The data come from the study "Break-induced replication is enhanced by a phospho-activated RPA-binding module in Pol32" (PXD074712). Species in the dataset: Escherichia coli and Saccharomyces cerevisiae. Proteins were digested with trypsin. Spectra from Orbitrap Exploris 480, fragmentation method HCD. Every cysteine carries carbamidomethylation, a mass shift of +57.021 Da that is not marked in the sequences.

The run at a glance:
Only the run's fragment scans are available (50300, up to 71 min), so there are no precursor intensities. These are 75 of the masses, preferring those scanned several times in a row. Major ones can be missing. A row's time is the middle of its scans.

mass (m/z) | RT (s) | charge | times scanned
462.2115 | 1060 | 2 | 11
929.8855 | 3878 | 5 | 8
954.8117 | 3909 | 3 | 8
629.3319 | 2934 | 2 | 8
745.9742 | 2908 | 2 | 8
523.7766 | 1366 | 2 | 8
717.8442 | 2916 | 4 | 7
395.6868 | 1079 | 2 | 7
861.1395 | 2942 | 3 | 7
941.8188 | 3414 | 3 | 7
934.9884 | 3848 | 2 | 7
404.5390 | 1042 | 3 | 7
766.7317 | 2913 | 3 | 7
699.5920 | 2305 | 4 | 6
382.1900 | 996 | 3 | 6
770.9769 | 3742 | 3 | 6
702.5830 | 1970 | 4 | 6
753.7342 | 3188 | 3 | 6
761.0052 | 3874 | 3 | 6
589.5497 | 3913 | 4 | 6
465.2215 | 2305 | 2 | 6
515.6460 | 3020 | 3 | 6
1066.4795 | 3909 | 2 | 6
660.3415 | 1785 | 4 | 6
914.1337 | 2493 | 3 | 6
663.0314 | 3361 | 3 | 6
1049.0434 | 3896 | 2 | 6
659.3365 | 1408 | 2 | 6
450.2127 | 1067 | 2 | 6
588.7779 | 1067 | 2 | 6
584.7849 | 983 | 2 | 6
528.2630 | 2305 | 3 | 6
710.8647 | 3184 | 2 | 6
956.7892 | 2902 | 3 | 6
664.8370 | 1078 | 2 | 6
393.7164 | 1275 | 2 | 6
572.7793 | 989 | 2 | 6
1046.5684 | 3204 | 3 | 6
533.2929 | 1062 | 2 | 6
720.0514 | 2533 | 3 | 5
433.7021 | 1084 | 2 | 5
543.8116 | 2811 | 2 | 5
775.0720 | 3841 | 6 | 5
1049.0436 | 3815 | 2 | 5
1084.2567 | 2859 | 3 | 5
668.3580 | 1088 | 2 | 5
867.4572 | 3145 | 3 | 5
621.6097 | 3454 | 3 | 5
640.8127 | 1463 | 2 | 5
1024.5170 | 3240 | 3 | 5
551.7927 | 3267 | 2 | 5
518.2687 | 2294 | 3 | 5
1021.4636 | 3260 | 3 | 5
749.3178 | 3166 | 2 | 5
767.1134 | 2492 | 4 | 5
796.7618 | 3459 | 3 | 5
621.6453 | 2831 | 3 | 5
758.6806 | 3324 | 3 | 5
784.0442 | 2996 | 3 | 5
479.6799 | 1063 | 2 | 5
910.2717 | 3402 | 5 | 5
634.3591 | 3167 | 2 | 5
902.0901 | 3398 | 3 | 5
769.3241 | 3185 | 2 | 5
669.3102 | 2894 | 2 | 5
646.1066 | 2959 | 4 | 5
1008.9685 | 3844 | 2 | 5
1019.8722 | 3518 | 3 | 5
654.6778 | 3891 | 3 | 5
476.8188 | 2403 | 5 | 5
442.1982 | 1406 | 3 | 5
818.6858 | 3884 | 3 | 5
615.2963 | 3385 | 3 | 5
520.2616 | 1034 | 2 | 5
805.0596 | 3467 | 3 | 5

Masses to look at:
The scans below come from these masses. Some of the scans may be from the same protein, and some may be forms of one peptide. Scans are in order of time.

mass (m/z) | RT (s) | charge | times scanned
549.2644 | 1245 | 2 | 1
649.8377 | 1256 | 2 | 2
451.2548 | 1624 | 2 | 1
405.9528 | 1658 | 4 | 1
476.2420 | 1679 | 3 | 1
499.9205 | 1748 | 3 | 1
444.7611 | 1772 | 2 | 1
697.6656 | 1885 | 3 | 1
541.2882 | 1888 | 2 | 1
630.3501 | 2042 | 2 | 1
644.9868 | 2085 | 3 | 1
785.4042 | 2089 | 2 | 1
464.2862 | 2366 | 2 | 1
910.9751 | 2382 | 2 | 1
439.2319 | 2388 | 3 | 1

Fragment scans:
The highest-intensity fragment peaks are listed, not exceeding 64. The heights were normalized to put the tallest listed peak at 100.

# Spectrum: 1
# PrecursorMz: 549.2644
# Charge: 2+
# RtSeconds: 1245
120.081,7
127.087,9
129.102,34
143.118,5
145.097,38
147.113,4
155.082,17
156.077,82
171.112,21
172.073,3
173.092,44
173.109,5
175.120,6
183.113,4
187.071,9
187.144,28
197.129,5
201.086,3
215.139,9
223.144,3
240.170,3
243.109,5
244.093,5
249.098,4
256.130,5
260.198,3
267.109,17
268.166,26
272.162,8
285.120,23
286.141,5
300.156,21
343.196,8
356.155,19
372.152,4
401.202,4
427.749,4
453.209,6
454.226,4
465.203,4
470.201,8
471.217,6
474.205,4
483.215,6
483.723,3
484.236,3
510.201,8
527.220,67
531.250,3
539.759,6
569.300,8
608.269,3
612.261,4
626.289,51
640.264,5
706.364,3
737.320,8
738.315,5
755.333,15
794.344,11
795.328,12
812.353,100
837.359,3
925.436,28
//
Fragment annotation:
143.118 → internal-LG-CO
145.097 → a2
155.082 → b2-H2O
156.077 → y1
171.112 → internal-LG
172.073 → internal-GN
173.092 → b2
187.071 → internal-GE
187.144 → internal-TL-CO
197.129 → internal-TL-H2O
201.086 → internal-AE
215.139 → internal-TL
243.109 → internal-GNA
267.109 → y2-H2O
268.166 → b3-H2O
272.162 → internal-TLG
285.120 → y2
286.141 → internal-GEV
300.156 → internal-LGE
343.196 → b4
356.155 → y3
372.152 → internal-GNAE
401.202 → internal-TLGE
454.226 → b5-H2O
470.201 → y4
527.220 → y5
626.289 → y6
737.320 → y7-H2O
755.333 → y7
794.344 → y8-H2O
795.328 → y8-NH3
812.353 → y8
925.436 → y9
First choice: ATLGEVGNAEH
Reliability: 99%
Source protein: Large ribosomal subunit protein uL2 (rplB, P60424)

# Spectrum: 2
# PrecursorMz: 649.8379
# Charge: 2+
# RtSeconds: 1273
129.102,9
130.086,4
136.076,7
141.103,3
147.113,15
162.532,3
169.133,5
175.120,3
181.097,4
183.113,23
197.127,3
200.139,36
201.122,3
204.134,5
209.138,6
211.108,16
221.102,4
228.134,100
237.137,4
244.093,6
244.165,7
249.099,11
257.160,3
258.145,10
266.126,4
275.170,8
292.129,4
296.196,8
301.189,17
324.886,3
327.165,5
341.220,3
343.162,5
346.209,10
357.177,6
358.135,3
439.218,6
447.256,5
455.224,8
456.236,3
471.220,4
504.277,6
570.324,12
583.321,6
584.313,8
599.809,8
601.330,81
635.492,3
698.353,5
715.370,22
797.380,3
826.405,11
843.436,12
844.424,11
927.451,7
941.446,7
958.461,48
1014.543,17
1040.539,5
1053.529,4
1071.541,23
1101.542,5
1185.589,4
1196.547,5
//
Fragment annotation:
129.102 → y1-H2O
130.086 → y1-NH3
147.113 → y1
200.139 → a2
211.108 → b2-NH3
228.134 → b2
244.093 → internal-DQ
244.165 → y2
327.165 → internal-GTAP
341.220 → b3
343.162 → internal-NID
357.177 → internal-IDQ
358.135 → internal-DQN
439.218 → b4-NH3
456.236 → b4
471.220 → y9-NH3++
583.321 → y6-H2O
584.313 → b5
601.330 → y6
698.353 → b6
715.370 → y7
826.405 → b7
843.436 → y8
941.446 → y9-NH3
958.461 → y9
1053.529 → y10-H2O
1071.541 → y10
1185.589 → y11
First choice: LNIDQNQGTAPK
Reliability: 75%

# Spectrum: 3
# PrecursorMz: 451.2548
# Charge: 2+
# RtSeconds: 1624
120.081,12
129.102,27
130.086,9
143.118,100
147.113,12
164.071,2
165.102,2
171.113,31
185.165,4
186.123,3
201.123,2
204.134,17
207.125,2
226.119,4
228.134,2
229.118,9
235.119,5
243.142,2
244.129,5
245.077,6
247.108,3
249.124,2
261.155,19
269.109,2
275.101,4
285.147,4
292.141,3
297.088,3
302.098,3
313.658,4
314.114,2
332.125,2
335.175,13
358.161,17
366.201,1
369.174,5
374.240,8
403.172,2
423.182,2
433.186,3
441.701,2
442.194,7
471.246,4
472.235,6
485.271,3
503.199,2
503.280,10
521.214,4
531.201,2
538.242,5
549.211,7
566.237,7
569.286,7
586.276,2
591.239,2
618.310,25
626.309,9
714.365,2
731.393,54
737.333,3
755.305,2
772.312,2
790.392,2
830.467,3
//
Fragment annotation:
129.102 → y1-H2O
130.086 → y1-NH3
143.118 → a2
147.113 → y1
171.113 → b2
201.123 → internal-LD-CO
228.134 → internal-LN
229.118 → internal-LD
243.142 → y4-H2O++
244.129 → y2-NH3
245.077 → internal-DE
261.155 → y2
358.161 → internal-LDE
366.201 → y6++
374.240 → y3
471.246 → internal-LDEL
485.271 → y4-H2O
503.280 → y4
618.310 → y5
714.365 → y6-NH3
731.393 → y6
830.467 → y7
First choice: AVLDELNK
Reliability: 99%
Source protein: Periplasmic chaperone PpiD (ppiD, P0ADY1)

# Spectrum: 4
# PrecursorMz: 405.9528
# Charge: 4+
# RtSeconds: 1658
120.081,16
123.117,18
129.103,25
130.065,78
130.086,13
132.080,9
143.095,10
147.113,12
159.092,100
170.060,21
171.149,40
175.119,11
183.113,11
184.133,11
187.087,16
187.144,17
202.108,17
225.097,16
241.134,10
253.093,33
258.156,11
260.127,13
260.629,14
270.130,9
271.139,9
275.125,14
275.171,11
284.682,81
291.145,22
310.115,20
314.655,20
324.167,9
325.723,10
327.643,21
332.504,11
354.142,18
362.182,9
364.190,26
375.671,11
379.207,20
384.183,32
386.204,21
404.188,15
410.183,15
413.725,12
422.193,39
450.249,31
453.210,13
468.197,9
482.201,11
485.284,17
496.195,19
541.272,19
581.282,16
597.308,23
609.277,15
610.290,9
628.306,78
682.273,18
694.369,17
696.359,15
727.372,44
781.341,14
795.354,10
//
Fragment annotation:
129.103 → y1-H2O
130.086 → y1-NH3
147.113 → y1
159.092 → Imm-W
271.139 → y4++
275.171 → y2
310.115 → internal-DHG
314.655 → y5++
324.167 → internal-VSH
354.142 → internal-SHE
364.190 → y6++
386.204 → y3-H2O
413.725 → y7++
453.210 → internal-VSHE
482.201 → internal-SHEQ
496.195 → internal-DHGW
541.272 → y4
581.282 → a5
609.277 → b5
610.290 → y5-H2O
628.306 → y5
727.372 → y6
795.354 → b6
First choice: LDHGWWVVSHEQK
Reliability: 99%
Source protein: NAD-capped RNA hydrolase NudC (nudC, P32664)

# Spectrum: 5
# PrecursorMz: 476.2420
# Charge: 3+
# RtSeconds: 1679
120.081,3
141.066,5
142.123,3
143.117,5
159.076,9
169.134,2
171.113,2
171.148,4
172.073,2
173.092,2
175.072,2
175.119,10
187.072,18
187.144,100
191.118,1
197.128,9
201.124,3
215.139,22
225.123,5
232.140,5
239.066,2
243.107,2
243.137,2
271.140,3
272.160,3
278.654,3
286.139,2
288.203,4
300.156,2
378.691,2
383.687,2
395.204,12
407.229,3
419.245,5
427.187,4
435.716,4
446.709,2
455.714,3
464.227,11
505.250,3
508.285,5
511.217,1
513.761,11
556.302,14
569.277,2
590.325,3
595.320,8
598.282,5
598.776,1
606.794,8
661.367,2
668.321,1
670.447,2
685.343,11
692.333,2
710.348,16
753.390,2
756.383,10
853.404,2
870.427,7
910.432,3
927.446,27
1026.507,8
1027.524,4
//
Fragment annotation:
143.117 → internal-LG-CO
159.076 → internal-GE-CO
171.113 → internal-LG
172.073 → internal-GN
175.119 → y1
187.072 → internal-GE
187.144 → a2
197.128 → b2-H2O
215.139 → b2
243.107 → internal-GNA
271.140 → internal-VGN
272.160 → b3
278.654 → y4++
286.139 → internal-GEV
288.203 → y2
300.156 → internal-LGE
378.691 → y6++
419.245 → y3
435.716 → y7++
455.714 → y8-NH3++
464.227 → y8++
505.250 → y9-NH3++
513.761 → y9++
556.302 → y4
569.277 → y10-H2O++
598.282 → y11-NH3++
606.794 → y11++
668.321 → y5-NH3
685.343 → y5
756.383 → y6
853.404 → b9-H2O
870.427 → y7
927.446 → y8
1026.507 → y9
First choice: TLGEVGNAEHMLR
Reliability: 99%
Source protein: Large ribosomal subunit protein uL2 (rplB, P60424)

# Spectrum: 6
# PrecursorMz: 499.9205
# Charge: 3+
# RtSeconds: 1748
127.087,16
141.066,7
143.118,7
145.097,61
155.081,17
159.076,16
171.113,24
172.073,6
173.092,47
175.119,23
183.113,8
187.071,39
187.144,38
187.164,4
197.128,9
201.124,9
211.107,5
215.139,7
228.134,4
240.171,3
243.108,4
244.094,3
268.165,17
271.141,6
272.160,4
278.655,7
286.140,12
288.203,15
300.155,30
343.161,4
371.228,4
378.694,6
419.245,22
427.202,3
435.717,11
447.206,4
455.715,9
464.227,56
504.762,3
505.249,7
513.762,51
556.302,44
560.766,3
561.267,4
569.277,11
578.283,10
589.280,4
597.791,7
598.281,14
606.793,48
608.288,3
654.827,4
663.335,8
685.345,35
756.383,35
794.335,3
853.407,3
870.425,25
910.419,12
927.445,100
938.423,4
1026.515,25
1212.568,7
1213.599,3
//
Relative to scan 5, this peptide measures about 71.04 Da heavier. Shared peaks include that scan's y6++, y7, y7++, y8, y8++, y9, y9++ and y11++.
Fragment annotation:
143.118 → internal-LG-CO
145.097 → a2
155.081 → b2-H2O
159.076 → internal-GE-CO
171.113 → internal-LG
172.073 → internal-GN
173.092 → b2
175.119 → y1
187.071 → internal-GE
187.144 → internal-TL-CO
197.128 → internal-TL-H2O
215.139 → internal-TL
243.108 → internal-GNA
268.165 → b3-H2O
271.141 → internal-VGN
272.160 → internal-TLG
278.655 → y4++
286.140 → internal-GEV
288.203 → y2
300.155 → internal-LGE
343.161 → internal-GEVG
378.694 → y6++
419.245 → y3
427.202 → y7-NH3++
435.717 → y7++
455.715 → y8-NH3++
464.227 → y8++
505.249 → y9-NH3++
513.762 → y9++
556.302 → y4
569.277 → y10-H2O++
578.283 → y10++
597.791 → y11-H2O++
598.281 → y11-NH3++
606.793 → y11++
654.827 → y12-NH3++
663.335 → y12++
685.345 → y5
756.383 → y6
853.407 → y7-NH3
870.425 → y7
910.419 → y8-NH3
927.445 → y8
1026.515 → y9
First choice: ATLGEVGNAEHMLR
Reliability: 99%
Source protein: Large ribosomal subunit protein uL2 (rplB, P60424)

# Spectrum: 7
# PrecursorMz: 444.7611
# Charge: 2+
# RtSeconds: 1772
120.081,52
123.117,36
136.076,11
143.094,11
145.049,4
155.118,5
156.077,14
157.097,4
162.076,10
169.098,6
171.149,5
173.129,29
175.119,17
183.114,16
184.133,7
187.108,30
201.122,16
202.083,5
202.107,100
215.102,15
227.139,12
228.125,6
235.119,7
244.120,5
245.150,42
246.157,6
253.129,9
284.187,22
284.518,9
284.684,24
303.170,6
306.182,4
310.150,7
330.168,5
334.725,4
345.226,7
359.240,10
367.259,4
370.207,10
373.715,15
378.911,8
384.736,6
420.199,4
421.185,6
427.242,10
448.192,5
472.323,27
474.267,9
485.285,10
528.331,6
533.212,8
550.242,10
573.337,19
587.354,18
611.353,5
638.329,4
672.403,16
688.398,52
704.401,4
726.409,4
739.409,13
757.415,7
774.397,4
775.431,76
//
Fragment annotation:
173.129 → a2
175.119 → y1
183.114 → b2-H2O
201.122 → b2
246.157 → y2
330.168 → internal-TDL
359.240 → y3
472.323 → y4
587.354 → y5
688.398 → y6
757.415 → y7-H2O
775.431 → y7
First choice: ISTDLLAR
Reliability: 99%
Source protein: ATP-dependent RNA helicase eIF4A (TIF1, P10081, Saccharomyces cerevisiae)

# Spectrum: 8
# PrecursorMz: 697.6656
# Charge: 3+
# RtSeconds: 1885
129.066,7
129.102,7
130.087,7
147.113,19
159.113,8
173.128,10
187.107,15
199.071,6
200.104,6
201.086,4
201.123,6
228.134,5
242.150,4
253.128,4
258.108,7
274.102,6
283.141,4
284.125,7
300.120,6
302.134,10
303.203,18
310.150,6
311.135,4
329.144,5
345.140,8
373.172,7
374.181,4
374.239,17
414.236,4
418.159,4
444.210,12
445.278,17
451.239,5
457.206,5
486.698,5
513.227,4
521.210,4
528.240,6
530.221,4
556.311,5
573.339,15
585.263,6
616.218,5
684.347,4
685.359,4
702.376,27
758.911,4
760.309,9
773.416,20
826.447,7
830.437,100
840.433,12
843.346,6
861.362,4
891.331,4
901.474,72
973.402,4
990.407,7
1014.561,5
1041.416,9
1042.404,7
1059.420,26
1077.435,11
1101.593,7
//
Fragment annotation:
129.066 → internal-AG
129.102 → y1-H2O
130.087 → y1-NH3
147.113 → y1
159.113 → a2
173.128 → internal-SL-CO
187.107 → b2
200.104 → internal-QA
201.086 → internal-AE
201.123 → internal-SL
228.134 → internal-AGV
242.150 → internal-LAG
258.108 → internal-EQ
274.102 → internal-SDA
284.125 → b3-H2O
302.134 → b3
303.203 → y3
311.135 → internal-AEQ-H2O
329.144 → internal-AEQ
345.140 → internal-SDAA
373.172 → b4
374.239 → y4
418.159 → internal-SNDT
444.210 → b5
445.278 → y5
451.239 → y10++
513.227 → b6-H2O
556.311 → y6-NH3
573.339 → y6
685.359 → y7-NH3
702.376 → y7
760.309 → b8
773.416 → y8
830.437 → y9
843.346 → b9-H2O
861.362 → b9
901.474 → y10
990.407 → b10
1014.561 → y11
1059.420 → b11-H2O
1077.435 → b11
1101.593 → y12
First choice: VSDAASNDTESLAGAEQAAGVK
Reliability: 99%
Source protein: Periplasmic chaperone PpiD (ppiD, P0ADY1)

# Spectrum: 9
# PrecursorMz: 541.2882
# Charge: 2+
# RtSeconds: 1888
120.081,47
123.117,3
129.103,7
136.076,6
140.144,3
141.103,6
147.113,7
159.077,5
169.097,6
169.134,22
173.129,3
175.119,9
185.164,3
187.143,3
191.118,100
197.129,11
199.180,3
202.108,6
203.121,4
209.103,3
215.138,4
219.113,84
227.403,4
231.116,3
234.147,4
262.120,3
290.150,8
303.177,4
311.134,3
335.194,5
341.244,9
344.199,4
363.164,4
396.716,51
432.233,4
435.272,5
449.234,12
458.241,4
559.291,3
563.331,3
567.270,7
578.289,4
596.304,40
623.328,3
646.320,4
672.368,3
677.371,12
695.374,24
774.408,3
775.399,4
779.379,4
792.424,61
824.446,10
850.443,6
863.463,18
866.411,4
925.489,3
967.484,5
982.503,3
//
Fragment annotation:
120.081 → Imm-F
129.103 → y1-H2O
141.103 → internal-AP-CO
147.113 → y1
169.097 → internal-AP
169.134 → internal-PV-CO
191.118 → a2
197.129 → internal-PV
219.113 → b2
234.147 → y2
262.120 → internal-FN
290.150 → b3
335.194 → y3
344.199 → internal-PVF
363.164 → internal-FNT
396.716 → y7++
432.233 → y8++
449.234 → y4
458.241 → internal-PVFN
559.291 → internal-PVFNT
578.289 → y5-H2O
596.304 → y5
646.320 → internal-PVFNTS
695.374 → y6
774.408 → y7-H2O
775.399 → y7-NH3
792.424 → y7
863.463 → y8
First choice: AFAPVFNTSK
Reliability: 99%
Source protein: Phosphoribosylformylglycinamidine synthase (ADE6, P38972, Saccharomyces cerevisiae)

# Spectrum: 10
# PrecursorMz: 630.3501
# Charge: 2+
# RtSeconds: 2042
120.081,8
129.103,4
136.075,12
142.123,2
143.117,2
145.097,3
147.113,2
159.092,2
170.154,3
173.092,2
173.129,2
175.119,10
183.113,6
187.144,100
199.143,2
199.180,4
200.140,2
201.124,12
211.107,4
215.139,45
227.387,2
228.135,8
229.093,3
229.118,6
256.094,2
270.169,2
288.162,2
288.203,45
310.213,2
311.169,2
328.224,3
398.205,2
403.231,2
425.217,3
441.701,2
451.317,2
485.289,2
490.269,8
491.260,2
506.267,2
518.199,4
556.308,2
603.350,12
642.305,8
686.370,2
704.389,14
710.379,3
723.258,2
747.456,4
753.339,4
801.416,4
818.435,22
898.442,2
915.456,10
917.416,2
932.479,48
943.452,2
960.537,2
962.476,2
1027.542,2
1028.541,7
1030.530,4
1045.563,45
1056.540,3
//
Fragment annotation:
173.129 → internal-LS-CO
175.119 → y1
183.113 → internal-LS-H2O
187.144 → a2
200.140 → internal-IN-CO
201.124 → internal-LS
215.139 → b2
228.135 → internal-IN
229.093 → internal-NN
229.118 → internal-DI
288.203 → y2
310.213 → b3-H2O
328.224 → b3
403.231 → y3
490.269 → y4
556.308 → b5
603.350 → y5
704.389 → y6
801.416 → y7-NH3
818.435 → y7
915.456 → y8-NH3
932.479 → y8
1027.542 → y9-H2O
1028.541 → y9-NH3
1045.563 → y9
First choice: TIINNTLSDIR
Reliability: 99%
Source protein: Dihydrolipoyllysine-residue acetyltransferase component of pyruvate dehydrogenase complex (aceF, P06959)

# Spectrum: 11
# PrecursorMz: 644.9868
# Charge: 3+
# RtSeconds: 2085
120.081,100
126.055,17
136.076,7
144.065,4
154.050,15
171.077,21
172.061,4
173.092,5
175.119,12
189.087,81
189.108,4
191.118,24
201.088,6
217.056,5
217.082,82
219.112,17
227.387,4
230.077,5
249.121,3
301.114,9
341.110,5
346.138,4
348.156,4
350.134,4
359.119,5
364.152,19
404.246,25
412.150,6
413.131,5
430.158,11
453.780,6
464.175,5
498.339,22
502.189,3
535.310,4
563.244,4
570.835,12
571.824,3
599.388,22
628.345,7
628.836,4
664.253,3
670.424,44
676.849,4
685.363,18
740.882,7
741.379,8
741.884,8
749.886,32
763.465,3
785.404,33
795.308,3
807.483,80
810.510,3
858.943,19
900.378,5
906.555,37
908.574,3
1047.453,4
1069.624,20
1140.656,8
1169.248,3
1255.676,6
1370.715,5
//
Fragment annotation:
120.081 → Imm-F
136.076 → Imm-Y
173.092 → internal-AT
175.119 → y1
189.087 → a2
191.118 → internal-FA-CO
201.088 → internal-AE
217.082 → b2
219.112 → internal-FA
230.077 → internal-ND
301.114 → internal-NDA
341.110 → internal-END-H2O
346.138 → b3-H2O
348.156 → internal-EFA
350.134 → internal-DAY
359.119 → internal-END
364.152 → b3
404.246 → y7++
430.158 → internal-AEND
453.780 → y8++
464.175 → internal-NDAY
498.339 → y4
535.310 → y9++
570.835 → y10++
599.388 → y5
628.345 → y11++
670.424 → y6
676.849 → y12-NH3++
685.363 → y12++
740.882 → y13-H2O++
741.379 → y13-NH3++
741.884 → y13-NH3++ M+1
749.886 → y13++
785.404 → y14++
807.483 → y7
858.943 → y15++
906.555 → y8
1069.624 → y9
1140.656 → y10
1255.676 → y11
First choice: SEFAENDAYVHATPLIR
Reliability: 99%
Source protein: Dihydrolipoyllysine-residue acetyltransferase component of pyruvate dehydrogenase complex (aceF, P06959)

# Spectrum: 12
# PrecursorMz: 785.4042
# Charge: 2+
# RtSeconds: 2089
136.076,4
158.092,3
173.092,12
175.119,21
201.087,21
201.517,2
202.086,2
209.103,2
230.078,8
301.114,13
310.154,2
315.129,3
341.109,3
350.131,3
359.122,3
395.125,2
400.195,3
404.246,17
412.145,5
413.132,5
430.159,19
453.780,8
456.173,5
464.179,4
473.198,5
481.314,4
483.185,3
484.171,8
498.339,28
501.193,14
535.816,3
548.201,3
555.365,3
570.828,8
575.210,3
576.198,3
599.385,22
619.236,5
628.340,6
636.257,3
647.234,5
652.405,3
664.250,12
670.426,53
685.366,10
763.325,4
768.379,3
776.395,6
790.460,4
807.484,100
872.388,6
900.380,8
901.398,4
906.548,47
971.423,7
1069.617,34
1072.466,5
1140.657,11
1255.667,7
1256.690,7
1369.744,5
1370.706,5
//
Relative to scan 11, the neutral mass is about 363.14 Da lighter. The peaks in common include that scan's y8, y8++, y9, y10, y10++, y11, y11++ and y12++.
Fragment annotation:
136.076 → Imm-Y
158.092 → y1-NH3
173.092 → a2
175.119 → y1
201.087 → b2
209.103 → internal-HA
230.078 → internal-ND
301.114 → internal-NDA
315.129 → b3
341.109 → internal-END-H2O
359.122 → internal-END
400.195 → internal-YVH
404.246 → y7++
412.145 → b4-H2O
413.132 → b4-NH3
430.159 → b4
453.780 → y8++
464.179 → internal-NDAY
473.198 → a5
481.314 → y4-NH3
483.185 → b5-H2O
484.171 → b5-NH3
498.339 → y4
501.193 → b5
570.828 → y10++
599.385 → y5
628.340 → y11++
647.234 → b6-NH3
652.405 → y6-H2O
664.250 → b6
670.426 → y6
685.366 → y12++
763.325 → b7
776.395 → p-H2O++
790.460 → y7-NH3
807.484 → y7
872.388 → a8
900.380 → b8
906.548 → y8
971.423 → b9
1069.617 → y9
1072.466 → b10
1140.657 → y10
1255.667 → y11
First choice: AENDAYVHATPLIR
Reliability: 99%
Source protein: Dihydrolipoyllysine-residue acetyltransferase component of pyruvate dehydrogenase complex (aceF, P06959)

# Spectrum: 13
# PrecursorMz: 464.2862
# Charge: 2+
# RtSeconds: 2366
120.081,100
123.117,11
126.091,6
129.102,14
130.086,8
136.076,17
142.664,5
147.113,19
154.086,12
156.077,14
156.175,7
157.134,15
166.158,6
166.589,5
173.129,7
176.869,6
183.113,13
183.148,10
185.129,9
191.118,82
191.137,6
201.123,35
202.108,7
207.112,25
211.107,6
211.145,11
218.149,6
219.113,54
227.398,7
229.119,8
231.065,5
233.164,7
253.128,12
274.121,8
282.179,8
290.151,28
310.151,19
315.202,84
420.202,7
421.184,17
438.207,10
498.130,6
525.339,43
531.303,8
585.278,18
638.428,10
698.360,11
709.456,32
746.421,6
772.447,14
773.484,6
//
Fragment annotation:
120.081 → Imm-F
129.102 → y1-H2O
130.086 → y1-NH3
147.113 → y1
157.134 → internal-AL-CO
183.148 → internal-LP-CO
185.129 → internal-AL
191.118 → a2
201.123 → y2-NH3
211.145 → internal-LP
218.149 → y2
219.113 → b2
282.179 → internal-ALP
290.151 → b3
315.202 → y3
525.339 → y5
638.428 → y6
709.456 → y7
First choice: AFALPLPAK
Reliability: 99%
Source protein: Periplasmic chaperone PpiD (ppiD, P0ADY1)

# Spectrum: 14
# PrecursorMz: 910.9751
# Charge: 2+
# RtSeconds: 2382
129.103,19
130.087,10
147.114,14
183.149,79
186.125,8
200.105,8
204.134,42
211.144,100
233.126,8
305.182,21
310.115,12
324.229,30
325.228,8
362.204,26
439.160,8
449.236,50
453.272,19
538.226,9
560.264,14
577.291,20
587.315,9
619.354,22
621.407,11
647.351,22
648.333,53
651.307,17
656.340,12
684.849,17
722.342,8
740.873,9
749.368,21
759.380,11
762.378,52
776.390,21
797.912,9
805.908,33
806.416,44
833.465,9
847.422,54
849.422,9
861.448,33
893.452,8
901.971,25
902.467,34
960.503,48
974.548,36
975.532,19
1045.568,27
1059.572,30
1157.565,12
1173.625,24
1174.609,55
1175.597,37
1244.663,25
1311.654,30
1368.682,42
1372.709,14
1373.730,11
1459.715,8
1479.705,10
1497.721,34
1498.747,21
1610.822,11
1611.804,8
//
Fragment annotation:
129.103 → y1-H2O
130.087 → y1-NH3
147.114 → y1
183.149 → a2
186.125 → y2-H2O
204.134 → y2
211.144 → b2
305.182 → y3
310.115 → internal-GHD
324.229 → b3
362.204 → y4
439.160 → internal-EGHD
449.236 → y5
453.272 → b4
560.264 → y6-NH3
577.291 → y6
587.315 → b11++
619.354 → a6
647.351 → b6
648.333 → y7
656.340 → y13++
684.849 → y14++
749.368 → y15++
762.378 → b7
776.390 → y8
805.908 → y16++
806.416 → y16++ M+1
847.422 → y9
861.448 → b8
901.971 → p-H2O++
902.467 → p-NH3++
960.503 → y10
974.548 → b9
1045.568 → b10
1059.572 → y11
1157.565 → y12-NH3
1173.625 → b11
1174.609 → y12
1244.663 → b12
1311.654 → y13
1368.682 → y14
1372.709 → b13
1479.705 → y15-H2O
1497.721 → y15
1498.747 → b15-H2O
1610.822 → y16
First choice: PIIEGHDVLAQAQSGTGK
Reliability: 99%
Source protein: ATP-dependent RNA helicase eIF4A (TIF1, P10081, Saccharomyces cerevisiae)

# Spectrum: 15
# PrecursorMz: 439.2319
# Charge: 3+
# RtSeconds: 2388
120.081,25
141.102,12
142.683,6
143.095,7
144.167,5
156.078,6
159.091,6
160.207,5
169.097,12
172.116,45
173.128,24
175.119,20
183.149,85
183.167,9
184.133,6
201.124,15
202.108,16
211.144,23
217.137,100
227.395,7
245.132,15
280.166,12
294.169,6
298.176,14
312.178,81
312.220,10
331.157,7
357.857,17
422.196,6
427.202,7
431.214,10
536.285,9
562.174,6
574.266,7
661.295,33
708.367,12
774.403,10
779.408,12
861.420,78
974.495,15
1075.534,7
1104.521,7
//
Fragment annotation:
120.081 → Imm-F
173.128 → internal-IS-CO
175.119 → y1
183.149 → internal-LP-CO
201.124 → internal-IS
211.144 → internal-LP
217.137 → a2
245.132 → b2
280.166 → internal-PIS-H2O
294.169 → y2-H2O
298.176 → internal-PIS
312.178 → y2
331.157 → y5++
357.857 → y9+++
427.202 → y3
431.214 → y7++
536.285 → y9++
574.266 → y4
661.295 → y5
774.403 → y6
861.420 → y7
974.495 → y8
First choice: MLPISLSFDHR
Reliability: 99%
Source protein: Dihydrolipoyllysine-residue acetyltransferase component of pyruvate dehydrogenase complex (aceF, P06959)

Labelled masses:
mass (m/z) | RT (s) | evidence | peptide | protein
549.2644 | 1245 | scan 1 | ATLGEVGNAEH | rplB
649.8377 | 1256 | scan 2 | LNIDQNQGTAPK (uncertain) | -
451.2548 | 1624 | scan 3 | AVLDELNK | ppiD
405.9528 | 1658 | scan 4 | LDHGWWVVSHEQK | nudC
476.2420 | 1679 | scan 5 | TLGEVGNAEHMLR | rplB
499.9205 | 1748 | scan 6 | ATLGEVGNAEHMLR | rplB
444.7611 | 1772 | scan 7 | ISTDLLAR | TIF1
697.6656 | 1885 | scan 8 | VSDAASNDTESLAGAEQAAGVK | ppiD
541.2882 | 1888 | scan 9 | AFAPVFNTSK | ADE6
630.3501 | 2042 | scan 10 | TIINNTLSDIR | aceF
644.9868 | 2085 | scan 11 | SEFAENDAYVHATPLIR | aceF
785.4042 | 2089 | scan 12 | AENDAYVHATPLIR | aceF
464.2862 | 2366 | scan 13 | AFALPLPAK | ppiD
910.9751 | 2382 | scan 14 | PIIEGHDVLAQAQSGTGK | TIF1
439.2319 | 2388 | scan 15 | MLPISLSFDHR | aceF

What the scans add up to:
- Scans 1, 5 and 6: 3 peptides of Large ribosomal subunit protein uL2 (rplB, P60424). These scans cover residues 190-203 of its 273 residues.
- Scans 3, 8 and 13: 3 peptides of Periplasmic chaperone PpiD (ppiD, P0ADY1). These scans cover residues 284-291, 391-412 and 544-552 of its 623 residues.
- Scans 7 and 14: 2 peptides of ATP-dependent RNA helicase eIF4A (TIF1, P10081, Saccharomyces cerevisiae). These scans cover residues 55-72 and 315-322 of its 395 residues.
- Scans 10, 11, 12 and 15: 4 peptides of Dihydrolipoyllysine-residue acetyltransferase component of pyruvate dehydrogenase complex (aceF, P06959). These scans cover residues 318-334, 594-604 and 616-626 of its 630 residues.